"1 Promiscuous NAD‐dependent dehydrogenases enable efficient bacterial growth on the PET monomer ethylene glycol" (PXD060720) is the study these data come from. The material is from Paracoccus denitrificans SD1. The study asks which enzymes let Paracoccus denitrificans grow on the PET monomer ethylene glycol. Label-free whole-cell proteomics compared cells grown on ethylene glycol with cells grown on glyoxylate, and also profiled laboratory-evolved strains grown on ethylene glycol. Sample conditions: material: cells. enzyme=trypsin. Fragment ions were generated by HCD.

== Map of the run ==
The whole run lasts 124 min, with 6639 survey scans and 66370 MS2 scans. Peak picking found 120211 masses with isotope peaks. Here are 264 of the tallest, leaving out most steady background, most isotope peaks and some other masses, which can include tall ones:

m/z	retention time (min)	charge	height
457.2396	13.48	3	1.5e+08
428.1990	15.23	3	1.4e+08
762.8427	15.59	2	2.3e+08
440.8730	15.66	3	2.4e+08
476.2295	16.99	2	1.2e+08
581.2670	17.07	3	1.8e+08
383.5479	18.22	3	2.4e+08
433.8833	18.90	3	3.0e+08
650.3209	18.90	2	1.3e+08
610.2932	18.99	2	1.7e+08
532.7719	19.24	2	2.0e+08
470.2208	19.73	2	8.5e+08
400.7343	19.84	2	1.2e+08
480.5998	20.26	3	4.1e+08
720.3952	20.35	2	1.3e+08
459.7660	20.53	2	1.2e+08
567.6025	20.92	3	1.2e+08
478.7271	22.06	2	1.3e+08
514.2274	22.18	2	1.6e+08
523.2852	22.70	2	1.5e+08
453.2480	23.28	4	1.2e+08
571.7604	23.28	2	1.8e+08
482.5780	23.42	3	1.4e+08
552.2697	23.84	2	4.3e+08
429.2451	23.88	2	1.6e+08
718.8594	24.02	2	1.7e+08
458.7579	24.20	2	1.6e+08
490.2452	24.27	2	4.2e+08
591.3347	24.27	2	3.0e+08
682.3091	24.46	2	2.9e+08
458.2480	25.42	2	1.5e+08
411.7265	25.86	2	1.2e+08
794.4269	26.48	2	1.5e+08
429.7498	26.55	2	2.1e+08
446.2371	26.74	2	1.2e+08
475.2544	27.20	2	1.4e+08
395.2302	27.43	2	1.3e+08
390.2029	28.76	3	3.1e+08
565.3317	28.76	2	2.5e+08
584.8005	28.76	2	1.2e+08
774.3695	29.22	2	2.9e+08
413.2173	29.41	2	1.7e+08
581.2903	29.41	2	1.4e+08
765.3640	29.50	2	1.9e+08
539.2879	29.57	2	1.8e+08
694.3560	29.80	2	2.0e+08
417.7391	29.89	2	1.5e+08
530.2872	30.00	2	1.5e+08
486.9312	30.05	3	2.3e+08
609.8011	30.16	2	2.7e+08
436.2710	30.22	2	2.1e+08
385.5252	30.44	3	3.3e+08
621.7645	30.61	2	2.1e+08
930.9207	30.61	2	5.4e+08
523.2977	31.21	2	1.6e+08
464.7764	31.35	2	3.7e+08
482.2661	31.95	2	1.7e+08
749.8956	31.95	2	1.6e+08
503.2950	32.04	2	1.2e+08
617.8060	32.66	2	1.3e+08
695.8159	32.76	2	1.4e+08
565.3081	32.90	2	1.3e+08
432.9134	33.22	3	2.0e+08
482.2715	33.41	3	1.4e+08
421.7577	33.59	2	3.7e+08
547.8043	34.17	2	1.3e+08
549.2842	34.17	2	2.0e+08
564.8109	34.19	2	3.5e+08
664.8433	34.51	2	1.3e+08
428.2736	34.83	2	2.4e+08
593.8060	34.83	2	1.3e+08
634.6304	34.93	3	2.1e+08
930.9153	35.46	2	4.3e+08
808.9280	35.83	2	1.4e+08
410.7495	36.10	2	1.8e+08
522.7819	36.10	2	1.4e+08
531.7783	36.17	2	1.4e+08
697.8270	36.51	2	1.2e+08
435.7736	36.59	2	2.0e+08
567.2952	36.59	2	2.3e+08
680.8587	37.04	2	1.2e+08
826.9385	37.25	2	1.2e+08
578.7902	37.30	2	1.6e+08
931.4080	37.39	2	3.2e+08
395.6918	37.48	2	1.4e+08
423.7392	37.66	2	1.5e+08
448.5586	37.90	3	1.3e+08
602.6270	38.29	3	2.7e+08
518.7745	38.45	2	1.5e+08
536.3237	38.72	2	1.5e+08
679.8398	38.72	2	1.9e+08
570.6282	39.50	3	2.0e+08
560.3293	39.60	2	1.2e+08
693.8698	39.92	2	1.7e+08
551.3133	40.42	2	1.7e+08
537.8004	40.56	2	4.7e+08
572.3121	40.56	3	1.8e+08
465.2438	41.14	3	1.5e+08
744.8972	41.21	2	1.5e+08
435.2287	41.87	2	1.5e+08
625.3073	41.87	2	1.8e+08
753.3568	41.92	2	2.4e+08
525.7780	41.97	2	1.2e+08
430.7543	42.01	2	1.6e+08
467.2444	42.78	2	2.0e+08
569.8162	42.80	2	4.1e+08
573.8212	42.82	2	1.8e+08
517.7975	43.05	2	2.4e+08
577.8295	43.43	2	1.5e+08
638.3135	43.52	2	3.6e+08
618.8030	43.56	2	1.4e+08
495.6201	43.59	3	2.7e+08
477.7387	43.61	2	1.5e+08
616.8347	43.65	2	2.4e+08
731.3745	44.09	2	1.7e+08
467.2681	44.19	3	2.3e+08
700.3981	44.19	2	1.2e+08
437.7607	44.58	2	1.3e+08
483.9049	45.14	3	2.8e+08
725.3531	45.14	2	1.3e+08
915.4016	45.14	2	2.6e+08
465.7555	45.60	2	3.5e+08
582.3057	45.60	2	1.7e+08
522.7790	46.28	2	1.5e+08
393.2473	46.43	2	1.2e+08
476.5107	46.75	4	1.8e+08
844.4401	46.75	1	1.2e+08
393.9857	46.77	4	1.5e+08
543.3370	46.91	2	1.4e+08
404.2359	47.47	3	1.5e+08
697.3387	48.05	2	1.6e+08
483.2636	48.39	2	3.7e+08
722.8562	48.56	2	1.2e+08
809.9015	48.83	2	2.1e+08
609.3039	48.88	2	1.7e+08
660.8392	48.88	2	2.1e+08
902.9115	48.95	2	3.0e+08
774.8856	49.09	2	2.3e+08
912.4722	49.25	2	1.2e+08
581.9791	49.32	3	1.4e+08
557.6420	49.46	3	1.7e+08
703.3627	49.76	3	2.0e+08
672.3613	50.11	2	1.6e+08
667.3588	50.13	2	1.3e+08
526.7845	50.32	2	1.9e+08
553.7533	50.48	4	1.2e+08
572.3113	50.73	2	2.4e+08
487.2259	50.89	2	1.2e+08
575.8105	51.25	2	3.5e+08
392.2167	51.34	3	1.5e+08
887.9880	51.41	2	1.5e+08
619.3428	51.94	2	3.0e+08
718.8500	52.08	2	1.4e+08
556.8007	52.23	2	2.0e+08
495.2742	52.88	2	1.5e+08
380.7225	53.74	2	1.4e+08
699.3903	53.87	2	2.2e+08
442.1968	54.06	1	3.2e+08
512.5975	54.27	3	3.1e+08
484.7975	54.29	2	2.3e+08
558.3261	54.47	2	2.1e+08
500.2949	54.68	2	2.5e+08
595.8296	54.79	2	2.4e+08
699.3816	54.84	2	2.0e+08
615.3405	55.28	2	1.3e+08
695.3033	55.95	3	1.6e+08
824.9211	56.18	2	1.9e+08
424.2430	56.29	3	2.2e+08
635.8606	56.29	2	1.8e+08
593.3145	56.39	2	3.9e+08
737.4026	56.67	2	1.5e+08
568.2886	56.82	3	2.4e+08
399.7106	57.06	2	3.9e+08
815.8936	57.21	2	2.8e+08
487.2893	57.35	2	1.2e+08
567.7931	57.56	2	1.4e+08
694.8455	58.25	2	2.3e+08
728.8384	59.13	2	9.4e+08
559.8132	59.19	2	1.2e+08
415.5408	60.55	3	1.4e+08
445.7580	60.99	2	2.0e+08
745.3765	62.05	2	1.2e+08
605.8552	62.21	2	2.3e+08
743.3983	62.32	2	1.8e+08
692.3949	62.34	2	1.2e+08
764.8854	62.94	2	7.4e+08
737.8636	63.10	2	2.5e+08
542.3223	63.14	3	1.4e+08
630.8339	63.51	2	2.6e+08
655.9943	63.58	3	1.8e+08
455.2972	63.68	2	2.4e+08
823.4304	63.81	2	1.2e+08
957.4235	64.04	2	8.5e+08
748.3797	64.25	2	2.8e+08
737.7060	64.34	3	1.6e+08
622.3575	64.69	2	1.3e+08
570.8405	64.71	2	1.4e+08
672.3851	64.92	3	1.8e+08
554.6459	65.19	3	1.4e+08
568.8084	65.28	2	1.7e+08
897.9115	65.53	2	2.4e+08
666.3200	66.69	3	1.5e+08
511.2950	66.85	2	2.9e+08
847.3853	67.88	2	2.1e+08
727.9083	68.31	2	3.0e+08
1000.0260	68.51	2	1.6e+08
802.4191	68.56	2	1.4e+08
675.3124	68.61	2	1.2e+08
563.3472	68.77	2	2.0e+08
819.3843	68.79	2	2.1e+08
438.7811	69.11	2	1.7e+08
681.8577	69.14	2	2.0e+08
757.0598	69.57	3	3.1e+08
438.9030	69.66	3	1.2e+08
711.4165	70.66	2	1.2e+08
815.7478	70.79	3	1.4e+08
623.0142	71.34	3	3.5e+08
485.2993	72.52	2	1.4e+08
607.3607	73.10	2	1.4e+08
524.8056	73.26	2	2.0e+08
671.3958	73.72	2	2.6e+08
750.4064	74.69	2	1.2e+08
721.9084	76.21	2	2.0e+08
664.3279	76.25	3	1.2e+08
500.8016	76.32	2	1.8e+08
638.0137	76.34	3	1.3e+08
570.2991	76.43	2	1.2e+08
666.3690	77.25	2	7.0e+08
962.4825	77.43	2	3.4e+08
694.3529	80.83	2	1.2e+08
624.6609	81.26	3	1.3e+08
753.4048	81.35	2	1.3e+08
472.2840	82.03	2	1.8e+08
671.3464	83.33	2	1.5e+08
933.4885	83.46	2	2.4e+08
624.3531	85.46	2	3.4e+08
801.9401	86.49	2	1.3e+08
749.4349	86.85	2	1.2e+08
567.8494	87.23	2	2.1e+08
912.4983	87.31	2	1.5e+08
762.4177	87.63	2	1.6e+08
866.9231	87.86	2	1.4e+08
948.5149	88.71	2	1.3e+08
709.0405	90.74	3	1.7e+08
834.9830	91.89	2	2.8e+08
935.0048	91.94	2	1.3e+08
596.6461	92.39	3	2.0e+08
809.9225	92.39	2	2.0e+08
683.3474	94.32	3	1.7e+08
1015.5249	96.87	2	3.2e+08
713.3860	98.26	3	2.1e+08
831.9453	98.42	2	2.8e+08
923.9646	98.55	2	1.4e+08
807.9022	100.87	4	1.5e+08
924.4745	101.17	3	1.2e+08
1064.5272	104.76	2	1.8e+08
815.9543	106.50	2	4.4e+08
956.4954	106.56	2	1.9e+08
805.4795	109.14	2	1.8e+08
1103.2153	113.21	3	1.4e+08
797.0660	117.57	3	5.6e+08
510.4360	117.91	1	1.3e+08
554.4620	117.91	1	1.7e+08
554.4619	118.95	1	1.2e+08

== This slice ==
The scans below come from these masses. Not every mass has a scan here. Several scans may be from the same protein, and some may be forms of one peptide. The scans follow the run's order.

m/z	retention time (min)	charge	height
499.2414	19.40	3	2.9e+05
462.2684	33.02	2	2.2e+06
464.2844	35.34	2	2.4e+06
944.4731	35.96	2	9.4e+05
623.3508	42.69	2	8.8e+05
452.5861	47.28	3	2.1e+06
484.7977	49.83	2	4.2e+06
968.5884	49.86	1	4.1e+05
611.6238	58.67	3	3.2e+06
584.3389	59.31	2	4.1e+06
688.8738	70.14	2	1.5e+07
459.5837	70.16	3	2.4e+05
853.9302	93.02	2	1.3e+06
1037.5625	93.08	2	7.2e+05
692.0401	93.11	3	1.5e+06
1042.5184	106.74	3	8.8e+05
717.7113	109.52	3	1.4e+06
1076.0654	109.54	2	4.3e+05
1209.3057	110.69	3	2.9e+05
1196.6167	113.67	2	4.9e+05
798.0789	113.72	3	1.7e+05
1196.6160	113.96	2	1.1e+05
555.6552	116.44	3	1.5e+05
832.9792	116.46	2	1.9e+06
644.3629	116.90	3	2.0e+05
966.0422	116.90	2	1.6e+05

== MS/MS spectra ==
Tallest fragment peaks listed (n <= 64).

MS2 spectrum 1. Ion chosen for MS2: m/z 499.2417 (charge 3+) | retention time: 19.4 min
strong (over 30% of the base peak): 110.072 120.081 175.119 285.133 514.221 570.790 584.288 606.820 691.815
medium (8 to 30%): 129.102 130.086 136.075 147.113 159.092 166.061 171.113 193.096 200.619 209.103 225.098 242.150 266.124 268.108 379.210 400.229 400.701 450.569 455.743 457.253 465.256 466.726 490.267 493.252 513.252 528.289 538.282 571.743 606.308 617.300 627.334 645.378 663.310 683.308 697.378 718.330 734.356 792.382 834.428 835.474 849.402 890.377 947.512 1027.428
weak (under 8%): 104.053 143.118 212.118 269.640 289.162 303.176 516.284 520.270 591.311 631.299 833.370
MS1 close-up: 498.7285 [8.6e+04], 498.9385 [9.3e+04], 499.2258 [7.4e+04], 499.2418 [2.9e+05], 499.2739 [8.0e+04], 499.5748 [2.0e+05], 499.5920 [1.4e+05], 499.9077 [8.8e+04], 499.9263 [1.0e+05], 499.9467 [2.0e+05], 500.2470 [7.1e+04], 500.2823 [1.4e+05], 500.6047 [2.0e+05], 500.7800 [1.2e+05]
Possible sequences: {"IGALNHGDSCAGPGAR": "high, 90%"}
Ion assignments: {"175.119": "y1", "303.176": "y3", "400.229": "y4", "200.619": "y4(2+)", "457.253": "y5", "528.289": "y6", "631.299": "y7", "718.330": "y8", "890.377": "y10", "1027.428": "y11", "514.221": "y11(2+)", "663.310": "y14(2+)", "691.815": "y15(2+)", "171.113": "b2", "242.150": "b3", "683.308": "y15-NH3(2+)", "143.118": "a2", "110.072": "imm H"}

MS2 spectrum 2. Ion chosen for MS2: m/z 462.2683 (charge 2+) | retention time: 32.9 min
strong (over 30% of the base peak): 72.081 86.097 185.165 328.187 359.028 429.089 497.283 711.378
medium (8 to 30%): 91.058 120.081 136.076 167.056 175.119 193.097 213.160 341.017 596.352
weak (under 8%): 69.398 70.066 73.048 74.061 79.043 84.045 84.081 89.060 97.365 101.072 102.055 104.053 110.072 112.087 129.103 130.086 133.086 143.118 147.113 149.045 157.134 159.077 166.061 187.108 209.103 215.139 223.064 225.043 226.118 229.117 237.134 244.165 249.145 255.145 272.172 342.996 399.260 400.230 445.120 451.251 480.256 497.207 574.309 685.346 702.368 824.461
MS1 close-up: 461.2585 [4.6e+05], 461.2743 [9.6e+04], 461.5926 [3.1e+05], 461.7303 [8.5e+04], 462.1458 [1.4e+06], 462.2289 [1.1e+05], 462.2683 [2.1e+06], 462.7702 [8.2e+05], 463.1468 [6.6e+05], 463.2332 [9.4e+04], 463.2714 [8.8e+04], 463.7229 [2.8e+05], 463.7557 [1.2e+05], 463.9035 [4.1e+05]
Possible sequences: {"VLDVPQPR": "very high, 99%"}
Ion assignments: {"175.119": "y1", "272.172": "y2", "400.230": "y3", "497.283": "y4", "249.145": "y4(2+)", "596.352": "y5", "711.378": "y6", "824.461": "y7", "213.160": "b2", "328.187": "b3", "255.145": "y2-NH3", "480.256": "y4-NH3", "185.165": "a2", "226.118": "PQ internal", "229.117": "LD internal", "70.066": "imm P", "72.081": "imm V", "84.045": "imm Q-NH3", "86.097": "imm L/I", "101.072": "imm Q", "112.087": "imm R-NH3"}

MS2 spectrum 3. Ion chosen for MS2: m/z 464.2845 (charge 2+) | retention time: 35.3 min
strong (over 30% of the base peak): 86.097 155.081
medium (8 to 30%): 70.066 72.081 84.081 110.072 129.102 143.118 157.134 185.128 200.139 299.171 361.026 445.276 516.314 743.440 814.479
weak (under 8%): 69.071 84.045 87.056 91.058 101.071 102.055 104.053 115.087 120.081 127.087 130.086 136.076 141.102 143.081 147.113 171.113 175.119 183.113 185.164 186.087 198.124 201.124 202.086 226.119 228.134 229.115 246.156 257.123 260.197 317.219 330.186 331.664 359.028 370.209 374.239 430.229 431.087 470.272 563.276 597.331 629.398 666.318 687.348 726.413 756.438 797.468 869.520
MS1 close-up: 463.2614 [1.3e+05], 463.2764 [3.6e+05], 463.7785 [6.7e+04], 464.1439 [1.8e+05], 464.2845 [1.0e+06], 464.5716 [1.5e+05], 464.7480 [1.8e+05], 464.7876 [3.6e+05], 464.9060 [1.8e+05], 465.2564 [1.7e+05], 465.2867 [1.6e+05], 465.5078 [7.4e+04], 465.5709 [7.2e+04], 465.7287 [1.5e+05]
Possible sequences: {"IANIAANIK": "very high, 99%"}
Ion assignments: {"147.113": "y1", "260.197": "y2", "374.239": "y3", "445.276": "y4", "516.314": "y5", "629.398": "y6", "743.440": "y7", "814.479": "y8", "185.128": "b2", "299.171": "b3", "129.102": "y1-H2O", "130.086": "y1-NH3", "726.413": "y7-NH3", "157.134": "a2", "115.087": "AA-CO internal", "143.081": "AA internal", "186.087": "AN internal", "200.139": "NI-CO internal", "228.134": "NI internal", "257.123": "AAN internal", "370.209": "ANIA internal", "84.081": "imm K-NH3", "86.097": "imm L/I", "87.056": "imm N"}

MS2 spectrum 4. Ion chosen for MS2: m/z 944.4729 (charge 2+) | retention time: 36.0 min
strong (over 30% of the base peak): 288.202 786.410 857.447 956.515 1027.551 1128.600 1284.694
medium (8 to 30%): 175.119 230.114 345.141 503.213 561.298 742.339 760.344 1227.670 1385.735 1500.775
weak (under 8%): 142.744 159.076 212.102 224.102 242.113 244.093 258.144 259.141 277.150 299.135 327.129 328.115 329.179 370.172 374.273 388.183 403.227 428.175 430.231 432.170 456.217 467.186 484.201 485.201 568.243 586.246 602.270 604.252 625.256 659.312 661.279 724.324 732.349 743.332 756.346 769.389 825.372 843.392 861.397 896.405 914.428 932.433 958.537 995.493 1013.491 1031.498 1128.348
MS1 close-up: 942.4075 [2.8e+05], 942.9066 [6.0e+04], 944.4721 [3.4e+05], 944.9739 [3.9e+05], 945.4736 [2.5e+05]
Possible sequences: {"ASTQDTGVTAVAPQGTDIR": "very high, 99%"}
Ion assignments: {"175.119": "y1", "288.202": "y2", "403.227": "y3", "561.298": "y5", "786.410": "y7", "857.447": "y8", "956.515": "y9", "1027.551": "y10", "1128.600": "y11", "1227.670": "y12", "1284.694": "y13", "1385.735": "y14", "1500.775": "y15", "159.076": "b2", "388.183": "b4", "503.213": "b5", "604.252": "b6", "661.279": "b7", "760.344": "b8", "861.397": "b9", "932.433": "b10", "1031.498": "b11", "769.389": "y7-NH3", "242.113": "b3-H2O", "370.172": "b4-H2O", "485.201": "b5-H2O", "586.246": "b6-H2O", "742.339": "b8-H2O", "843.392": "b9-H2O", "914.428": "b10-H2O", "1013.491": "b11-H2O", "732.349": "a8", "212.102": "TQ-H2O internal", "230.114": "TQ internal", "244.093": "QD internal", "258.144": "TGV internal", "327.129": "TQD-H2O internal", "345.141": "TQD internal", "432.170": "STQD internal"}

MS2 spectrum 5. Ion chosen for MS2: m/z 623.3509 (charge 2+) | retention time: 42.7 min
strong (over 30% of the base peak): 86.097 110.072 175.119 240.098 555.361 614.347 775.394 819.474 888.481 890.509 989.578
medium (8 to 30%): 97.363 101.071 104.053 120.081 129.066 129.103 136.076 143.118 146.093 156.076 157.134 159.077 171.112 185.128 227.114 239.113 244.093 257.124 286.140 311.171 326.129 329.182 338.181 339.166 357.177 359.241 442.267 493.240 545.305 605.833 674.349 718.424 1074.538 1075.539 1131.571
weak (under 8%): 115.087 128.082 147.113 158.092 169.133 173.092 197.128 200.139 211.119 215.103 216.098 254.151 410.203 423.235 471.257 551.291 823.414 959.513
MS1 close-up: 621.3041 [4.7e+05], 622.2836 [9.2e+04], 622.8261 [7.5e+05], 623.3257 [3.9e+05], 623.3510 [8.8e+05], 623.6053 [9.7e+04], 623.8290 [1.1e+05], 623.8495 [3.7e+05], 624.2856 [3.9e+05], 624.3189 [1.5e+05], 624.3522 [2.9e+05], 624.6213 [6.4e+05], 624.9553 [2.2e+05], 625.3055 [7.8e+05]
Possible sequences: {"QQVATYPVLAR": "very high, 99%"}
Ion assignments: {"175.119": "y1", "359.241": "y3", "555.361": "y5", "718.424": "y6", "819.474": "y7", "890.509": "y8", "989.578": "y9", "257.124": "b2", "158.092": "y1-NH3", "239.113": "b2-H2O", "240.098": "b2-NH3", "338.181": "b3-H2O", "339.166": "b3-NH3", "410.203": "b4-NH3", "101.071": "a1", "614.347": "precursor-H2O(2+)", "157.134": "LA-CO internal", "169.133": "PV-CO internal", "173.092": "AT internal", "185.128": "LA internal", "197.128": "PV internal", "86.097": "imm L/I", "136.076": "imm Y"}
Looks chimeric with: IGDALTEGEALR, charge 2, m/z 622.83; its peaks: b2 171.112, b3 286.140, b4 357.177, y5 545.305, y6 674.349, y7 775.394, y8 888.481, y9 959.513, y10 1074.538, y11 1131.571

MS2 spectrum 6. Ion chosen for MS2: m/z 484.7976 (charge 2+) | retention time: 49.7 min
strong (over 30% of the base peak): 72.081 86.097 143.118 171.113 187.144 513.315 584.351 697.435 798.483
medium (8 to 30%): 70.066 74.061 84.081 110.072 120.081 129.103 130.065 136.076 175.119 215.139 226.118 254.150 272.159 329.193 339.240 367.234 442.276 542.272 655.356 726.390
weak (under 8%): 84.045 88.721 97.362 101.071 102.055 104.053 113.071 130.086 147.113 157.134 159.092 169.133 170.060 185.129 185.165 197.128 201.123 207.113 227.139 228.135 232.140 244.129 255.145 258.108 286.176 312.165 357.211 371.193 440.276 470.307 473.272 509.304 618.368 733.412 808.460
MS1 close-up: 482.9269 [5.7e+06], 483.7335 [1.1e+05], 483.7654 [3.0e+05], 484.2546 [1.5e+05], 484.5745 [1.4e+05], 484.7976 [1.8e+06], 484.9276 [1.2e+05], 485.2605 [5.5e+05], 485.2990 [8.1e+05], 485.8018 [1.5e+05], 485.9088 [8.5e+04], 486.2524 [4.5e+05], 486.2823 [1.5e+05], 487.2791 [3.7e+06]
Possible sequences: {"AVTLAALGPR": "very high, 99%"}
Ion assignments: {"175.119": "y1", "329.193": "y3", "442.276": "y4", "513.315": "y5", "584.351": "y6", "798.483": "y8", "171.113": "b2", "272.159": "b3", "255.145": "y2-NH3", "312.165": "y3-NH3", "440.276": "y9-H2O(2+)", "254.150": "b3-H2O", "367.234": "b4-H2O", "509.304": "b6-H2O", "143.118": "a2", "157.134": "LA-CO internal", "185.129": "LA internal", "187.144": "TL-CO internal", "197.128": "TL-H2O internal", "201.123": "VT internal", "215.139": "TL internal", "286.176": "TLA internal", "357.211": "TLAA internal", "70.066": "imm P", "72.081": "imm V", "74.061": "imm T", "86.097": "imm L/I"}

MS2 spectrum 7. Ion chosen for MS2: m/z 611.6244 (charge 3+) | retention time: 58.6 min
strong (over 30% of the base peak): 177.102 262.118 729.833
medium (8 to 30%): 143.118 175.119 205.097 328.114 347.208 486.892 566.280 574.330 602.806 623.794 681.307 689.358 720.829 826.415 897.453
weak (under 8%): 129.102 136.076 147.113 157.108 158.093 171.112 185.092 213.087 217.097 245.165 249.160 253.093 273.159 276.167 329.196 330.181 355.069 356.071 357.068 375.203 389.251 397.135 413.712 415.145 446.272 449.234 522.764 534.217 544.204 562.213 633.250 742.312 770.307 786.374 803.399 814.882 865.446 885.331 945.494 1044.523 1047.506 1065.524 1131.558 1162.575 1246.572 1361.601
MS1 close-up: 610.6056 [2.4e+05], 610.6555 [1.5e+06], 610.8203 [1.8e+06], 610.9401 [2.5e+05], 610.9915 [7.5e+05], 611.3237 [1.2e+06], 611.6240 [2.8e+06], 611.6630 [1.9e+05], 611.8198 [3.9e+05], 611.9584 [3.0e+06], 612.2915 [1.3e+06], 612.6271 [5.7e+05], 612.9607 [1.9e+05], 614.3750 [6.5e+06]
Possible sequences: {"GFGLPDDSFAHDGQITR": "very high, 99%"}
Ion assignments: {"175.119": "y1", "276.167": "y2", "389.251": "y3", "574.330": "y5", "689.358": "y6", "826.415": "y7", "413.712": "y7(2+)", "897.453": "y8", "449.234": "y8(2+)", "1044.523": "y9", "522.764": "y9(2+)", "1131.558": "y10", "566.280": "y10(2+)", "1246.572": "y11", "623.794": "y11(2+)", "1361.601": "y12", "681.307": "y12(2+)", "729.833": "y13(2+)", "786.374": "y14(2+)", "814.882": "y15(2+)", "205.097": "b2", "262.118": "b3", "375.203": "b4", "157.108": "y1-H2O", "158.093": "y1-NH3", "720.829": "y13-H2O(2+)", "177.102": "a2", "347.208": "a4", "143.118": "GL-CO internal", "171.112": "GL internal", "185.092": "PD-CO internal", "213.087": "PD internal", "253.093": "HD internal", "328.114": "PDD internal", "415.145": "PDDS internal", "562.213": "PDDSF internal", "633.250": "PDDSFA internal"}

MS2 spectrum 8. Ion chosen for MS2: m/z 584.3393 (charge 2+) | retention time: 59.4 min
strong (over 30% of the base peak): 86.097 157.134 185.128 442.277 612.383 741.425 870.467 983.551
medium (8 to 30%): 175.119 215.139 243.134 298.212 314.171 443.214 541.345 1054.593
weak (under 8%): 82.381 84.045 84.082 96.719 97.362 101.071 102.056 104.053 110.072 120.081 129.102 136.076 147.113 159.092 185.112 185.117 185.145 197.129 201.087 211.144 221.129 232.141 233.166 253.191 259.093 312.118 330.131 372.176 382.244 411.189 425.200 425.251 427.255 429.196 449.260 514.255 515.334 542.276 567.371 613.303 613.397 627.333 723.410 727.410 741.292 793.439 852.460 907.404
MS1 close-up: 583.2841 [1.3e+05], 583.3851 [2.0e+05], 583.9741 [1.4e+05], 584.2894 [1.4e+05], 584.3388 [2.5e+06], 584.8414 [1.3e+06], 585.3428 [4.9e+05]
Possible sequences: {"IALEEAVPLGR": "very high, 99%"}
Ion assignments: {"175.119": "y1", "232.141": "y2", "442.277": "y4", "541.345": "y5", "612.383": "y6", "741.425": "y7", "870.467": "y8", "983.551": "y9", "1054.593": "y10", "185.128": "b2", "298.212": "b3", "427.255": "b4", "627.333": "b6", "425.251": "y4-NH3", "723.410": "y7-H2O", "852.460": "y8-H2O", "157.134": "a2", "197.129": "VP internal", "201.087": "EA internal", "211.144": "PL internal", "215.139": "LE-CO internal", "243.134": "LE internal", "259.093": "EE internal", "312.118": "EEA-H2O internal", "314.171": "ALE internal", "330.131": "EEA internal", "372.176": "LEE internal", "429.196": "EEAV internal", "443.214": "ALEE internal", "84.045": "imm E-H2O", "86.097": "imm L/I", "102.056": "imm E"}

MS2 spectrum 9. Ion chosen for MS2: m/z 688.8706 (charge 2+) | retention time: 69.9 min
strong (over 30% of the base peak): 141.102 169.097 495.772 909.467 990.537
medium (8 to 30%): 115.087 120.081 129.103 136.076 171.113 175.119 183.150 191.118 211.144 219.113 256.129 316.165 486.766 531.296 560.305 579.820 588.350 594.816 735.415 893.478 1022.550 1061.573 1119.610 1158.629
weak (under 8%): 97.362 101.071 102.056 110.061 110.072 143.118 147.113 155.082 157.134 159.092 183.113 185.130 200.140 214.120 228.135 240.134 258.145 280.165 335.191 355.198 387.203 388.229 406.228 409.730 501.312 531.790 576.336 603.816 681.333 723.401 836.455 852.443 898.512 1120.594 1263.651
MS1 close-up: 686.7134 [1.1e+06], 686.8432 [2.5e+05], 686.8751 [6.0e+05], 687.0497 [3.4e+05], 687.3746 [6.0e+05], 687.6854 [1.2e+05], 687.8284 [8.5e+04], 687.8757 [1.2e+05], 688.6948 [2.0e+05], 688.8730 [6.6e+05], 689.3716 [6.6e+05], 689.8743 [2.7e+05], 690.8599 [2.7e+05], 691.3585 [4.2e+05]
Possible sequences: {"AFPAPGTFSLAAAR": "very high, 99%"}
Ion assignments: {"175.119": "y1", "388.229": "y4", "501.312": "y5", "588.350": "y6", "735.415": "y7", "836.455": "y8", "893.478": "y9", "990.537": "y10", "495.772": "y10(2+)", "1061.573": "y11", "531.296": "y11(2+)", "1158.629": "y12", "579.820": "y12(2+)", "219.113": "b2", "316.165": "b3", "387.203": "b4", "409.730": "y8-H2O(2+)", "486.766": "y10-H2O(2+)", "191.118": "a2", "141.102": "PA-CO internal", "155.082": "PG internal", "157.134": "LA-CO internal", "169.097": "PA internal", "185.130": "LA internal", "214.120": "AAA internal", "256.129": "PGT internal", "120.081": "imm F"}
Looks chimeric with: IGSPLGEFGLASTK, charge 2, m/z 688.87; its peaks: y1 147.113, b2 171.113, b3 258.145, y3 335.191, b4 355.198, y4 406.228, y6 576.336, y7 723.401, y8 852.443, y9 909.467, y10 1022.550, y11 1119.610, y13 1263.651

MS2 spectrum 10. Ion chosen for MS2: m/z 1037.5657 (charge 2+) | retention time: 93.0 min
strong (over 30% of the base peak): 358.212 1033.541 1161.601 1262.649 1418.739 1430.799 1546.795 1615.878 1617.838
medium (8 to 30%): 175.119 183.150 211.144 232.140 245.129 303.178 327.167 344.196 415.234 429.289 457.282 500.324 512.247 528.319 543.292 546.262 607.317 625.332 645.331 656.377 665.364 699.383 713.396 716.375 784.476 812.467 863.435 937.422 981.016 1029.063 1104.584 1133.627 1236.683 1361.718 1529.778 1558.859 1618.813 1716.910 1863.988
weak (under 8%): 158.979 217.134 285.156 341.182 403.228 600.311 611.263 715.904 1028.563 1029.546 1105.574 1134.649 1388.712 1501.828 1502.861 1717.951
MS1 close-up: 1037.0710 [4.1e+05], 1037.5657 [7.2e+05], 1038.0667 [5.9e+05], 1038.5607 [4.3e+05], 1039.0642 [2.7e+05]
Possible sequences: {"LPFVAQGVTGAGLFAVNEAGR": "high, 90%"}
Ion assignments: {"175.119": "y1", "232.140": "y2", "303.178": "y3", "546.262": "y5", "645.331": "y6", "716.375": "y7", "863.435": "y8", "1033.541": "y10", "1104.584": "y11", "1161.601": "y12", "1262.649": "y13", "1361.718": "y14", "1418.739": "y15", "1546.795": "y16", "1617.838": "y17", "1716.910": "y18", "1863.988": "y19", "981.016": "y20(2+)", "211.144": "b2", "358.212": "b3", "457.282": "b4", "528.319": "b5", "656.377": "b6", "713.396": "b7", "812.467": "b8", "1529.778": "y16-NH3", "183.150": "a2", "429.289": "a4", "500.324": "a5", "784.476": "a8", "1028.563": "precursor-H2O(2+)", "217.134": "PF-CO internal", "245.129": "PF internal", "285.156": "QGV internal", "344.196": "PFV internal", "415.234": "PFVA internal", "543.292": "PFVAQ internal", "600.311": "PFVAQG internal", "1029.063": "precursor-H2O(2+)+i"}

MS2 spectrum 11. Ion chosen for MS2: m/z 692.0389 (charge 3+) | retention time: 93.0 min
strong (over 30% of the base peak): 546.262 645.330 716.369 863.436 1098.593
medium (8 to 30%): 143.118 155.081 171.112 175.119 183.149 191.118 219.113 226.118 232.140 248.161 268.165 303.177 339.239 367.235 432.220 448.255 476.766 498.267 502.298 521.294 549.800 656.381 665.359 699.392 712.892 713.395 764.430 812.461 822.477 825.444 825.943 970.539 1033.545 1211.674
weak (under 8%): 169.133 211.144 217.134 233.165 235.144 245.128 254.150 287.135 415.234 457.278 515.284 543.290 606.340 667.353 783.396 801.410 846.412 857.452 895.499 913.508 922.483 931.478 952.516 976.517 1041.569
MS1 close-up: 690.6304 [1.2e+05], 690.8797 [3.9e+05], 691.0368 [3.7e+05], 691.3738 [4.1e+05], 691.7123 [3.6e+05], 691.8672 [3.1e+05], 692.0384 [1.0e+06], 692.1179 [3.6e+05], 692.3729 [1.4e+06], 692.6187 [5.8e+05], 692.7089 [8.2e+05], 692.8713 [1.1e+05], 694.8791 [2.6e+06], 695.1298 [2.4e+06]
Same neutral mass as scan 10, at another charge and at about the same time. Recurring here: scan 10's y1, y2, y3, y5, y6, y7, y8 and y10.
Possible sequences: {"LPFVAQGVTGAGLFAVNEAGR": "very high, 98%"}
Ion assignments: {"175.119": "y1", "232.140": "y2", "303.177": "y3", "432.220": "y4", "546.262": "y5", "645.330": "y6", "716.369": "y7", "863.436": "y8", "976.517": "y9", "1033.545": "y10", "211.144": "b2", "457.278": "b4", "656.381": "b6", "713.395": "b7", "812.461": "b8", "913.508": "b9", "970.539": "b10", "1041.569": "b11", "1098.593": "b12", "1211.674": "b13", "846.412": "y8-NH3", "895.499": "b9-H2O", "952.516": "b10-H2O", "183.149": "a2", "143.118": "VA-CO internal", "171.112": "VA internal", "191.118": "FA-CO internal", "217.134": "PF-CO internal", "219.113": "FA internal", "245.128": "PF internal", "287.135": "TGAG internal", "415.234": "PFVA internal", "543.290": "PFVAQ internal"}
Looks chimeric with: VGSTIGGAPTVVNGVVYVLDR, charge 3, m/z 691.72; its peaks: y4 502.298, b6 515.284, y5 665.359, y6 764.430

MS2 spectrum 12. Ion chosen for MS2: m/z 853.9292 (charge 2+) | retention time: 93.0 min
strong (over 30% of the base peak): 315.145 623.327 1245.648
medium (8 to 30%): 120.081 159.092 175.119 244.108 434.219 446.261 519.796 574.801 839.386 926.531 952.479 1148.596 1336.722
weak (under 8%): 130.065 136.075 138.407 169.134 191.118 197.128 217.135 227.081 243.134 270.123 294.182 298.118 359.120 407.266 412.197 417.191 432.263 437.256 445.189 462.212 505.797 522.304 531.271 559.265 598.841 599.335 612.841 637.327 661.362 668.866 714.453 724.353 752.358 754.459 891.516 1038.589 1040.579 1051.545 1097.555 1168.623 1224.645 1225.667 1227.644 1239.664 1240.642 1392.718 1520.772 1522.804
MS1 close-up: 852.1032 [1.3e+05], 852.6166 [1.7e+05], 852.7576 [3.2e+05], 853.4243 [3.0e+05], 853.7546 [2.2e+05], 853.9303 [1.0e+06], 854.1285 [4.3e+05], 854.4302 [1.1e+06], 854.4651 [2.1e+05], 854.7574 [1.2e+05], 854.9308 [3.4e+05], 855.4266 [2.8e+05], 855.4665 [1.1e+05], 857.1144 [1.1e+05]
Possible sequences: {"WGAFPPVISDDTFVR": "very high, 99%"}
Ion assignments: {"175.119": "y1", "522.304": "y4", "637.327": "y5", "752.358": "y6", "839.386": "y7", "952.479": "y8", "1051.545": "y9", "1148.596": "y10", "574.801": "y10(2+)", "1245.648": "y11", "623.327": "y11(2+)", "1392.718": "y12", "1520.772": "y14", "244.108": "b2", "315.145": "b3", "462.212": "b4", "559.265": "b5", "1227.644": "y11-H2O", "434.219": "a4", "531.271": "a5", "169.134": "PV-CO internal", "197.128": "PV internal", "294.182": "PPV internal", "407.266": "PPVI internal", "120.081": "imm F", "159.092": "imm W"}

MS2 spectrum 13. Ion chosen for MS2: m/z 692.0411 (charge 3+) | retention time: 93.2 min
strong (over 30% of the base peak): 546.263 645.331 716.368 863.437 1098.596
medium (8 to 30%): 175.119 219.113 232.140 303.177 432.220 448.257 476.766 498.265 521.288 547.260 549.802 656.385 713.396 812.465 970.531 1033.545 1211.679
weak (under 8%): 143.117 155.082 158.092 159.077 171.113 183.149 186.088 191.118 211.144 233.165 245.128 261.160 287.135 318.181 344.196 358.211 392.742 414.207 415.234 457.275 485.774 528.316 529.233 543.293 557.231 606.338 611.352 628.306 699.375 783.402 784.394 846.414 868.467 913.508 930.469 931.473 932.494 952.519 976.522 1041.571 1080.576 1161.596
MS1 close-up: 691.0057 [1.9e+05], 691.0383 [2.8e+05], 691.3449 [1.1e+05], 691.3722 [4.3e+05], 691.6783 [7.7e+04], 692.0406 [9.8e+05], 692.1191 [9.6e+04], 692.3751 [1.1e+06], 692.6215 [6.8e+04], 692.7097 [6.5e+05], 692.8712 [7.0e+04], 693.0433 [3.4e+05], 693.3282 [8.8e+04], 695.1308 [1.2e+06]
Same precursor as scan 11 and at about the same time. Recurring here: scan 11's y3, y4, y5, y6, y7, y8, y9 and y10.
Possible sequences: {"LPFVAQGVTGAGLFAVNEAGR": "very high, 98%"}
Ion assignments: {"175.119": "y1", "232.140": "y2", "303.177": "y3", "432.220": "y4", "546.263": "y5", "645.331": "y6", "716.368": "y7", "863.437": "y8", "976.522": "y9", "1033.545": "y10", "1161.596": "y12", "932.494": "y19(2+)", "211.144": "b2", "358.211": "b3", "457.275": "b4", "528.316": "b5", "713.396": "b7", "812.465": "b8", "913.508": "b9", "970.531": "b10", "1041.571": "b11", "1098.596": "b12", "1211.679": "b13", "158.092": "y1-NH3", "414.207": "y4-H2O", "529.233": "y5-NH3", "628.306": "y6-NH3", "846.414": "y8-NH3", "952.519": "b10-H2O", "1080.576": "b12-H2O", "183.149": "a2", "143.117": "VA-CO internal", "159.077": "TG internal", "171.113": "VA internal", "186.088": "QG internal", "191.118": "FA-CO internal", "219.113": "FA internal", "233.165": "LF-CO internal", "245.128": "PF internal", "261.160": "LF internal", "287.135": "TGAG internal", "318.181": "FVA internal", "344.196": "PFV internal", "415.234": "PFVA internal", "543.293": "PFVAQ internal"}

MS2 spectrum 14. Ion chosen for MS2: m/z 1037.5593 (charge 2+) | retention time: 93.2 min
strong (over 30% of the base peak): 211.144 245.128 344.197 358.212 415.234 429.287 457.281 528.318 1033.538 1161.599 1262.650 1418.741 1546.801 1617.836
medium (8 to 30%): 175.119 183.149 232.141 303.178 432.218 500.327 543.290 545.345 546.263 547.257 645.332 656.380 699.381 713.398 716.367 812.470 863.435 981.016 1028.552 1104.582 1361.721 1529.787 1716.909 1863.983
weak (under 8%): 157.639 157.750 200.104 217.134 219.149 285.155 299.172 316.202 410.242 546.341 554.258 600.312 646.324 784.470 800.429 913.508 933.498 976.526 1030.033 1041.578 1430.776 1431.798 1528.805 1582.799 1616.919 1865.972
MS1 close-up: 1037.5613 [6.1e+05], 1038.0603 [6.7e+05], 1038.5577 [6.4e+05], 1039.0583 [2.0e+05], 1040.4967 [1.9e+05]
Same neutral mass as scan 13, at another charge and at about the same time. Shared peaks include that scan's y4, y5, y6, y7, y8, y9, y10 and y12.
Possible sequences: {"LPFVAQGVTGAGLFAVNEAGR": "very high, 99%"}
Ion assignments: {"175.119": "y1", "232.141": "y2", "303.178": "y3", "432.218": "y4", "546.263": "y5", "645.332": "y6", "716.367": "y7", "863.435": "y8", "976.526": "y9", "1033.538": "y10", "1104.582": "y11", "1161.599": "y12", "1262.650": "y13", "1361.721": "y14", "1418.741": "y15", "1546.801": "y16", "1617.836": "y17", "1716.909": "y18", "1863.983": "y19", "981.016": "y20(2+)", "211.144": "b2", "358.212": "b3", "457.281": "b4", "528.318": "b5", "656.380": "b6", "713.398": "b7", "812.470": "b8", "913.508": "b9", "1041.578": "b11", "1528.805": "y16-H2O", "1529.787": "y16-NH3", "183.149": "a2", "429.287": "a4", "500.327": "a5", "784.470": "a8", "1028.552": "precursor-H2O(2+)", "200.104": "AQ internal", "217.134": "PF-CO internal", "245.128": "PF internal", "285.155": "QGV internal", "299.172": "VAQ internal", "344.197": "PFV internal", "415.234": "PFVA internal", "543.290": "PFVAQ internal", "600.312": "PFVAQG internal"}

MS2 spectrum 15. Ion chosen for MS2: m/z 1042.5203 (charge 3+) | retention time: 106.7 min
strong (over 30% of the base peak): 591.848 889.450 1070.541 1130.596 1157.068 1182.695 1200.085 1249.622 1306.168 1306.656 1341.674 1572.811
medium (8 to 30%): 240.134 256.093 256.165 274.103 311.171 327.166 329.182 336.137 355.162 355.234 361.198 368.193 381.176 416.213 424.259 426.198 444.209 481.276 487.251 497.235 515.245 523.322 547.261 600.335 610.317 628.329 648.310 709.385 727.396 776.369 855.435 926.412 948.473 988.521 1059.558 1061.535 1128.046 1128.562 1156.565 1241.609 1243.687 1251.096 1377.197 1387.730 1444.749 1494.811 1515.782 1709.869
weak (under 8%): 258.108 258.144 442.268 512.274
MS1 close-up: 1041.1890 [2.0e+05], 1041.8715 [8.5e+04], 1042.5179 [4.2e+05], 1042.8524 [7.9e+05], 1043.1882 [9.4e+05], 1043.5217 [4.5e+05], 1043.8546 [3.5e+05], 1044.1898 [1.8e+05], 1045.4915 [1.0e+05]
Possible sequences: {"GESVAALVSGDPFWHGAGGSIAAVLQTGEWR": "very high, 99%"}
Ion assignments: {"361.198": "y2", "547.261": "y4", "648.310": "y5", "776.369": "y6", "889.450": "y7", "988.521": "y8", "1059.558": "y9", "1130.596": "y10", "1243.687": "y11", "1387.730": "y13", "1444.749": "y14", "1515.782": "y15", "1572.811": "y16", "1709.869": "y17", "855.435": "y17(2+)", "948.473": "y18(2+)", "1070.541": "y20(2+)", "1128.046": "y21(2+)", "1156.565": "y22(2+)", "1200.085": "y23(2+)", "1249.622": "y24(2+)", "1306.168": "y25(2+)", "1341.674": "y26(2+)", "1377.197": "y27(2+)", "274.103": "b3", "444.209": "b5", "515.245": "b6", "628.329": "b7", "727.396": "b8", "1061.535": "y20-H2O(2+)", "256.093": "b3-H2O", "355.162": "b4-H2O", "426.198": "b5-H2O", "497.235": "b6-H2O", "610.317": "b7-H2O", "709.385": "b8-H2O", "416.213": "a5", "487.251": "a6", "600.335": "a7", "240.134": "SVA-H2O internal", "256.165": "AAL internal", "258.144": "SVA internal", "329.182": "SVAA internal", "355.234": "VAAL internal", "442.268": "VLQT internal", "1157.068": "y22(2+)+i"}

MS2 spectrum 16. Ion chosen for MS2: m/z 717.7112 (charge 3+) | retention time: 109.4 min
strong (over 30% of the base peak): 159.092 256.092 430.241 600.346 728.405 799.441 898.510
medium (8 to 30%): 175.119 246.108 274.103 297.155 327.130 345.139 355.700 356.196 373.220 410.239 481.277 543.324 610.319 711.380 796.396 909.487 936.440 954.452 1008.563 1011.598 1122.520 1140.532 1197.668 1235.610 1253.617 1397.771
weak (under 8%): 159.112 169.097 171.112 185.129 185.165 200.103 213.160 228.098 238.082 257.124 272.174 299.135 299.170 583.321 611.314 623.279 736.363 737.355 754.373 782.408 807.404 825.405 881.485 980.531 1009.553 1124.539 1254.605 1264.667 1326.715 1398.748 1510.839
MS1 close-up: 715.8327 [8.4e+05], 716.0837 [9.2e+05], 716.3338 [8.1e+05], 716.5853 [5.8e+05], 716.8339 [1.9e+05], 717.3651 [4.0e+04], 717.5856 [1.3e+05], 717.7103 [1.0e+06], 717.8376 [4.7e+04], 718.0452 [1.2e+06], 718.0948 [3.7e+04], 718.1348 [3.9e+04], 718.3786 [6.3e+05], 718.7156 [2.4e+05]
Possible sequences: {"DGTAPAQLAEWLVAQGLGPTR": "very high, 99%"}
Ion assignments: {"175.119": "y1", "373.220": "y3", "430.241": "y4", "543.324": "y5", "600.346": "y6", "728.405": "y7", "799.441": "y8", "898.510": "y9", "1011.598": "y10", "1197.668": "y11", "1326.715": "y12", "1510.839": "y14", "274.103": "b3", "345.139": "b4", "754.373": "b8", "825.405": "b9", "954.452": "b10", "1140.532": "b11", "1253.617": "b12", "356.196": "y3-NH3", "583.321": "y6-NH3", "711.380": "y7-NH3", "355.700": "y7-H2O(2+)", "782.408": "y8-NH3", "881.485": "y9-NH3", "1009.553": "y20-H2O(2+)", "256.092": "b3-H2O", "327.130": "b4-H2O", "623.279": "b7-H2O", "736.363": "b8-H2O", "807.404": "b9-H2O", "936.440": "b10-H2O", "1122.520": "b11-H2O", "1235.610": "b12-H2O", "246.108": "a3", "169.097": "AP internal", "171.112": "VA internal", "185.129": "LA internal", "185.165": "LV-CO internal", "200.103": "AQ internal", "213.160": "LV internal", "257.124": "AQG internal", "297.155": "PAQ internal", "299.170": "VAQ internal", "410.239": "PAQL internal", "481.277": "PAQLA internal", "610.319": "PAQLAE internal", "159.092": "imm W"}

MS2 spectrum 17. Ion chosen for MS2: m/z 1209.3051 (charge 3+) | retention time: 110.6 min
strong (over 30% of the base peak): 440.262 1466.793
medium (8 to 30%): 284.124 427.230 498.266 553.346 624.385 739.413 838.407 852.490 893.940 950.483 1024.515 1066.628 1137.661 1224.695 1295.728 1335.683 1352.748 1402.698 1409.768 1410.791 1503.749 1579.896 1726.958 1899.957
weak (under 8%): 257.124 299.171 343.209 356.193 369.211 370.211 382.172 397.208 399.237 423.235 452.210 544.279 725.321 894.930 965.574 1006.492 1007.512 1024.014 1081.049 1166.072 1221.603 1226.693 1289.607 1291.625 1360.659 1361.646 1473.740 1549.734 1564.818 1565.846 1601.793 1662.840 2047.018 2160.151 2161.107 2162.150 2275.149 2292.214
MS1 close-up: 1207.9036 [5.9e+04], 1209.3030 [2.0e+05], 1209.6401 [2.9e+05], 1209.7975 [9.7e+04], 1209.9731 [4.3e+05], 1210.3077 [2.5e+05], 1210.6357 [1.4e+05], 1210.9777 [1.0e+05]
Possible sequences: {"AVQGAAPDFLHDLPAPDAIFIGGGASATLIDALPPAR": "very high, 99%"}
Ion assignments: {"343.209": "y3", "440.262": "y4", "553.346": "y5", "624.385": "y6", "739.413": "y7", "370.211": "y7(2+)", "852.490": "y8", "965.574": "y9", "1066.628": "y10", "1137.661": "y11", "1224.695": "y12", "1295.728": "y13", "1352.748": "y14", "1409.768": "y15", "1466.793": "y16", "1579.896": "y17", "1726.958": "y18", "1564.818": "y31(2+)", "299.171": "b3", "356.193": "b4", "427.230": "b5", "498.266": "b6", "1335.683": "b13", "1503.749": "b15", "893.940": "b18(2+)", "1899.957": "b19", "950.483": "b19(2+)", "2047.018": "b20", "1024.014": "b20(2+)", "1166.072": "b24(2+)", "423.235": "y4-NH3", "399.237": "a5", "257.124": "QGA internal", "284.124": "APD internal", "397.208": "DLPA internal", "452.210": "PAPDA internal", "544.279": "PDAIF internal", "725.321": "PDFLHD internal"}

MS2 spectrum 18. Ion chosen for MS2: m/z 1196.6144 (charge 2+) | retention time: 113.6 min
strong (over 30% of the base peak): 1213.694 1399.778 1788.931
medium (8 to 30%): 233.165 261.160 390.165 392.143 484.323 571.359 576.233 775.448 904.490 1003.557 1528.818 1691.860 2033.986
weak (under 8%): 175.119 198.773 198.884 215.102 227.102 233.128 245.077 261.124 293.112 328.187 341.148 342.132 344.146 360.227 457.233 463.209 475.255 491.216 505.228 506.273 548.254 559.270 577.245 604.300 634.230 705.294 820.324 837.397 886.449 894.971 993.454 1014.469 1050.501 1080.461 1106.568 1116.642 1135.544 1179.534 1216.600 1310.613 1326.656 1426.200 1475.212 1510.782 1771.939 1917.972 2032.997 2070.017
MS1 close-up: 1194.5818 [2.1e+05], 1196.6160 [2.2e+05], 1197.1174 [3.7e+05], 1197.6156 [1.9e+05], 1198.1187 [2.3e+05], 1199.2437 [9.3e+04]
Possible sequences: {"FLVDEPYEWPLVEGFSPLVR": "very high, 99%"}
Ion assignments: {"175.119": "y1", "484.323": "y4", "571.359": "y5", "775.448": "y7", "904.490": "y8", "1003.557": "y9", "1116.642": "y10", "1213.694": "y11", "1399.778": "y12", "1528.818": "y13", "1691.860": "y14", "1788.931": "y15", "894.971": "y15(2+)", "1917.972": "y16", "2032.997": "y17", "261.160": "b2", "360.227": "b3", "475.255": "b4", "604.300": "b5", "993.454": "b8", "1179.534": "b9", "886.449": "y15-NH3(2+)", "233.165": "a2", "215.102": "VD internal", "227.102": "EP internal", "233.128": "PY-CO internal", "245.077": "DE internal", "261.124": "PY internal", "293.112": "YE internal", "328.187": "LVD internal", "342.132": "DEP internal", "344.146": "VDE internal", "390.165": "EPY internal", "457.233": "LVDE internal", "2033.986": "y17+i"}

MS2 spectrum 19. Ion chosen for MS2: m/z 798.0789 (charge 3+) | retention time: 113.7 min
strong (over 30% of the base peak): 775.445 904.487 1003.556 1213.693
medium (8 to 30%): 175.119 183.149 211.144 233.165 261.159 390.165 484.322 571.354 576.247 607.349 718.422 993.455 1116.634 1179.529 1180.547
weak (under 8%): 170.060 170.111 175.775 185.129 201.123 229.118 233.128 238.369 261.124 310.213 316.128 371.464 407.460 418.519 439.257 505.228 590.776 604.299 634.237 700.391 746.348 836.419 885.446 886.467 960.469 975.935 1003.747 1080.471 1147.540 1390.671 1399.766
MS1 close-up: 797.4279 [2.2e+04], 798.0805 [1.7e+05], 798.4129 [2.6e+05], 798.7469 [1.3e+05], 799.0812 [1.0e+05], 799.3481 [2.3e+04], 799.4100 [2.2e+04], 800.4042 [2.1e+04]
Same neutral mass as scan 18, at another charge and at about the same time. Shared peaks include that scan's y4, y5, y7, y8, y9, y10, y11 and y12.
Possible sequences: {"FLVDEPYEWPLVEGFSPLVR": "very high, 99%"}
Ion assignments: {"175.119": "y1", "484.322": "y4", "571.354": "y5", "718.422": "y6", "775.445": "y7", "904.487": "y8", "1003.556": "y9", "1116.634": "y10", "1213.693": "y11", "607.349": "y11(2+)", "1399.766": "y12", "700.391": "y12(2+)", "261.159": "b2", "604.299": "b5", "993.455": "b8", "1179.529": "b9", "886.467": "y8-H2O", "233.165": "a2", "183.149": "PL-CO internal", "201.123": "VE-CO internal", "211.144": "PL internal", "229.118": "VE internal", "233.128": "PY-CO internal", "261.124": "PY internal", "310.213": "PLV internal", "316.128": "EW internal", "390.165": "EPY internal", "439.257": "PLVE internal", "576.247": "PYEW internal"}

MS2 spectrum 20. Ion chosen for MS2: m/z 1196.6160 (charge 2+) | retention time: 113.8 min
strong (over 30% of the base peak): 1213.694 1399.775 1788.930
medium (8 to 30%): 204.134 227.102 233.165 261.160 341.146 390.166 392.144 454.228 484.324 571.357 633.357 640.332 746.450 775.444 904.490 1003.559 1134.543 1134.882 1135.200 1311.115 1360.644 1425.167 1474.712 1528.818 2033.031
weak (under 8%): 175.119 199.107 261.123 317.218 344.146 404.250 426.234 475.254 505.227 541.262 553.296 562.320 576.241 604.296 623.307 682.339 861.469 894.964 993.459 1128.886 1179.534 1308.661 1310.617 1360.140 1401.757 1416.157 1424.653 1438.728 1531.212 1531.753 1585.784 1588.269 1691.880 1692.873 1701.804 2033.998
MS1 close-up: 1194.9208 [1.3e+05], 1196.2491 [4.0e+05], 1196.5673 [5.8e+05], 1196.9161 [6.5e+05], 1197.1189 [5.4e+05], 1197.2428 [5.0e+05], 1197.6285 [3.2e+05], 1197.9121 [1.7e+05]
Same neutral mass as scan 19, in a different charge state and at about the same time. The peaks in common include that scan's y1, y4, y5, y7, y8, y9, y11 and y12.
Possible sequences: {"FLVDEPYEWPLVEGFSPLVR": "very high, 99%"}
Ion assignments: {"175.119": "y1", "484.324": "y4", "571.357": "y5", "775.444": "y7", "904.490": "y8", "1003.559": "y9", "1213.694": "y11", "1399.775": "y12", "1528.818": "y13", "1691.880": "y14", "1788.930": "y15", "894.964": "y15(2+)", "261.160": "b2", "475.254": "b4", "604.296": "b5", "993.459": "b8", "1179.534": "b9", "233.165": "a2", "199.107": "EP-CO internal", "227.102": "EP internal", "261.123": "PY internal", "344.146": "VDE internal", "390.166": "EPY internal", "576.241": "PYEW internal", "1692.873": "y14+i"}

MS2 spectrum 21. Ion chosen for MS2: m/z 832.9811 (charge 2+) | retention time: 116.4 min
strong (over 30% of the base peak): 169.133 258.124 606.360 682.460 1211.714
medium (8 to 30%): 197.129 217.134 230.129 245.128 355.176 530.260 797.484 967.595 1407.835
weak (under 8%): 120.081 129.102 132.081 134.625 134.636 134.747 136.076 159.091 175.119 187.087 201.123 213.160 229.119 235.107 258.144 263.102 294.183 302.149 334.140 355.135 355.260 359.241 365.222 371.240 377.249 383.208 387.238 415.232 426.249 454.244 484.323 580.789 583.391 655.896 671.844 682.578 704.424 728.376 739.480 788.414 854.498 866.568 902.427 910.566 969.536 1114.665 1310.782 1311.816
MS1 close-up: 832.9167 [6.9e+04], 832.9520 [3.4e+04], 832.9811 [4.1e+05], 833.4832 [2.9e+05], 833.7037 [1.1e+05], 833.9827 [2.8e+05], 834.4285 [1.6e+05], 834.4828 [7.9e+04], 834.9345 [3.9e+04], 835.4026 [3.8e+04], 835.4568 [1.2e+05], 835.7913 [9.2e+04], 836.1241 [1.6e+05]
Possible sequences: {"AWPVPFGLDPLLALR": "very high, 99%"}
Ion assignments: {"175.119": "y1", "359.241": "y3", "682.460": "y6", "797.484": "y7", "910.566": "y8", "967.595": "y9", "1114.665": "y10", "1211.714": "y11", "606.360": "y11(2+)", "1310.782": "y12", "655.896": "y12(2+)", "1407.835": "y13", "704.424": "y13(2+)", "258.124": "b2", "355.176": "b3", "454.244": "b4", "230.129": "a2", "426.249": "a4", "169.133": "PV-CO internal", "197.129": "PV internal", "201.123": "LD-CO internal", "217.134": "PF-CO internal", "229.119": "LD internal", "245.128": "PF internal", "294.183": "PVP internal", "302.149": "PFG internal", "383.208": "WPV internal", "415.232": "PFGL internal", "530.260": "PFGLD internal", "120.081": "imm F", "159.091": "imm W"}

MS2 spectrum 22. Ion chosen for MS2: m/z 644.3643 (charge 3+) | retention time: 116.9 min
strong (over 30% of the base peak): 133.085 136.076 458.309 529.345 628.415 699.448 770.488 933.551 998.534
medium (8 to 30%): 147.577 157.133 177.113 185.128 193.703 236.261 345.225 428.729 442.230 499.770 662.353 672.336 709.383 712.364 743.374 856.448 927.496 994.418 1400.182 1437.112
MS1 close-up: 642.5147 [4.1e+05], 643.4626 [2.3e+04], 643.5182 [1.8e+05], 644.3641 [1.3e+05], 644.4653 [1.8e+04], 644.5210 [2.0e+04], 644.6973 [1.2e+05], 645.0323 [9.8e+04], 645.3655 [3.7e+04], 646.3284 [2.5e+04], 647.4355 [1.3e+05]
Possible sequences: {"LAAADPLGFAAYAAVALAVR": "very high, 99%"}
Ion assignments: {"345.225": "y3", "458.309": "y4", "529.345": "y5", "628.415": "y6", "699.448": "y7", "770.488": "y8", "933.551": "y9", "185.128": "b2", "442.230": "b5", "709.383": "b8", "856.448": "b9", "927.496": "b10", "998.534": "b11", "157.133": "a2", "136.076": "imm Y"}

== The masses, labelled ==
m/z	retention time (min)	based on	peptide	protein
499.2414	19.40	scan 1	IGALNHGDSCAGPGAR	Glycosyl transferase, family 2 (A1B0B2)
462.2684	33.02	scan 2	VLDVPQPR	Glycosyl transferase, family 2 (A1B0B2)
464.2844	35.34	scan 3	IANIAANIK	Precorrin-6y C5,15-methyltransferase (Decarboxylating), CbiE subunit (A1B531)
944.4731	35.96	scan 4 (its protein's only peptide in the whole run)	ASTQDTGVTAVAPQGTDIR	Amino acid ABC transporter substrate-binding protein, PAAT family (A1BC97) (rests on one peptide)
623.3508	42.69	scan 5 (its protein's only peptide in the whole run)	QQVATYPVLAR	Bcr/CflA family efflux transporter (A1BAJ1) (rests on one peptide)
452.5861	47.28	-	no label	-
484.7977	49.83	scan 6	AVTLAALGPR	Precorrin-6y C5,15-methyltransferase (Decarboxylating), CbiE subunit (A1B531)
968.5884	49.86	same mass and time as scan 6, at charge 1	AVTLAALGPR	Precorrin-6y C5,15-methyltransferase (Decarboxylating), CbiE subunit (A1B531)
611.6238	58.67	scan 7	GFGLPDDSFAHDGQITR	Precorrin-6y C5,15-methyltransferase (Decarboxylating), CbiE subunit (A1B531)
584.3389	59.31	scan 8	IALEEAVPLGR	Precorrin-6y C5,15-methyltransferase (Decarboxylating), CbiE subunit (A1B531)
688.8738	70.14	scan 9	AFPAPGTFSLAAAR	Precorrin-6y C5,15-methyltransferase (Decarboxylating), CbiE subunit (A1B531)
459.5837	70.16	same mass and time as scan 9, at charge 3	AFPAPGTFSLAAAR	Precorrin-6y C5,15-methyltransferase (Decarboxylating), CbiE subunit (A1B531)
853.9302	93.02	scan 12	WGAFPPVISDDTFVR	Glycosyl transferase, family 2 (A1B0B2)
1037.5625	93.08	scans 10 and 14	LPFVAQGVTGAGLFAVNEAGR	Glycosyl transferase, family 2 (A1B0B2)
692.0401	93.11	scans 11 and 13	LPFVAQGVTGAGLFAVNEAGR	Glycosyl transferase, family 2 (A1B0B2)
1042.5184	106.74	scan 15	GESVAALVSGDPFWHGAGGSIAAVLQTGEWR	Precorrin-6y C5,15-methyltransferase (Decarboxylating), CbiE subunit (A1B531)
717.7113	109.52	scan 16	DGTAPAQLAEWLVAQGLGPTR	Precorrin-6y C5,15-methyltransferase (Decarboxylating), CbiE subunit (A1B531)
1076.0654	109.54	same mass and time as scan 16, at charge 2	DGTAPAQLAEWLVAQGLGPTR	Precorrin-6y C5,15-methyltransferase (Decarboxylating), CbiE subunit (A1B531)
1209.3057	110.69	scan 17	AVQGAAPDFLHDLPAPDAIFIGGGASATLIDALPPAR	Precorrin-6y C5,15-methyltransferase (Decarboxylating), CbiE subunit (A1B531)
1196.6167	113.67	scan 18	FLVDEPYEWPLVEGFSPLVR	Glycosyl transferase, family 2 (A1B0B2)
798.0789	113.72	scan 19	FLVDEPYEWPLVEGFSPLVR	Glycosyl transferase, family 2 (A1B0B2)
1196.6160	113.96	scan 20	FLVDEPYEWPLVEGFSPLVR	Glycosyl transferase, family 2 (A1B0B2)
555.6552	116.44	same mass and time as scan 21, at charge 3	AWPVPFGLDPLLALR	Precorrin-6y C5,15-methyltransferase (Decarboxylating), CbiE subunit (A1B531)
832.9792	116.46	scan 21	AWPVPFGLDPLLALR	Precorrin-6y C5,15-methyltransferase (Decarboxylating), CbiE subunit (A1B531)
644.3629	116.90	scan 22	LAAADPLGFAAYAAVALAVR	Glycosyl transferase, family 2 (A1B0B2)
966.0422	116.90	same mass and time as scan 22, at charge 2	LAAADPLGFAAYAAVALAVR	Glycosyl transferase, family 2 (A1B0B2)

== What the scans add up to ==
- Scans 1, 2, 10, 11, 12, 13, 14, 18, 19, 20 and 22: 6 peptides of Glycosyl transferase, family 2 (Pden_0844, A1B0B2). These scans cover residues 75-90, 110-117, 143-163, 166-180, 189-208 and 244-263 of its 275 residues.
- Scans 3, 6, 7, 8, 9, 15, 16, 17 and 21: 9 peptides of Precorrin-6y C5,15-methyltransferase (Decarboxylating), CbiE subunit (Pden_2538, A1B531). These scans cover residues 52-111, 148-168, 216-232, 237-246, 282-290, 300-336 and 364-374 of its 390 residues.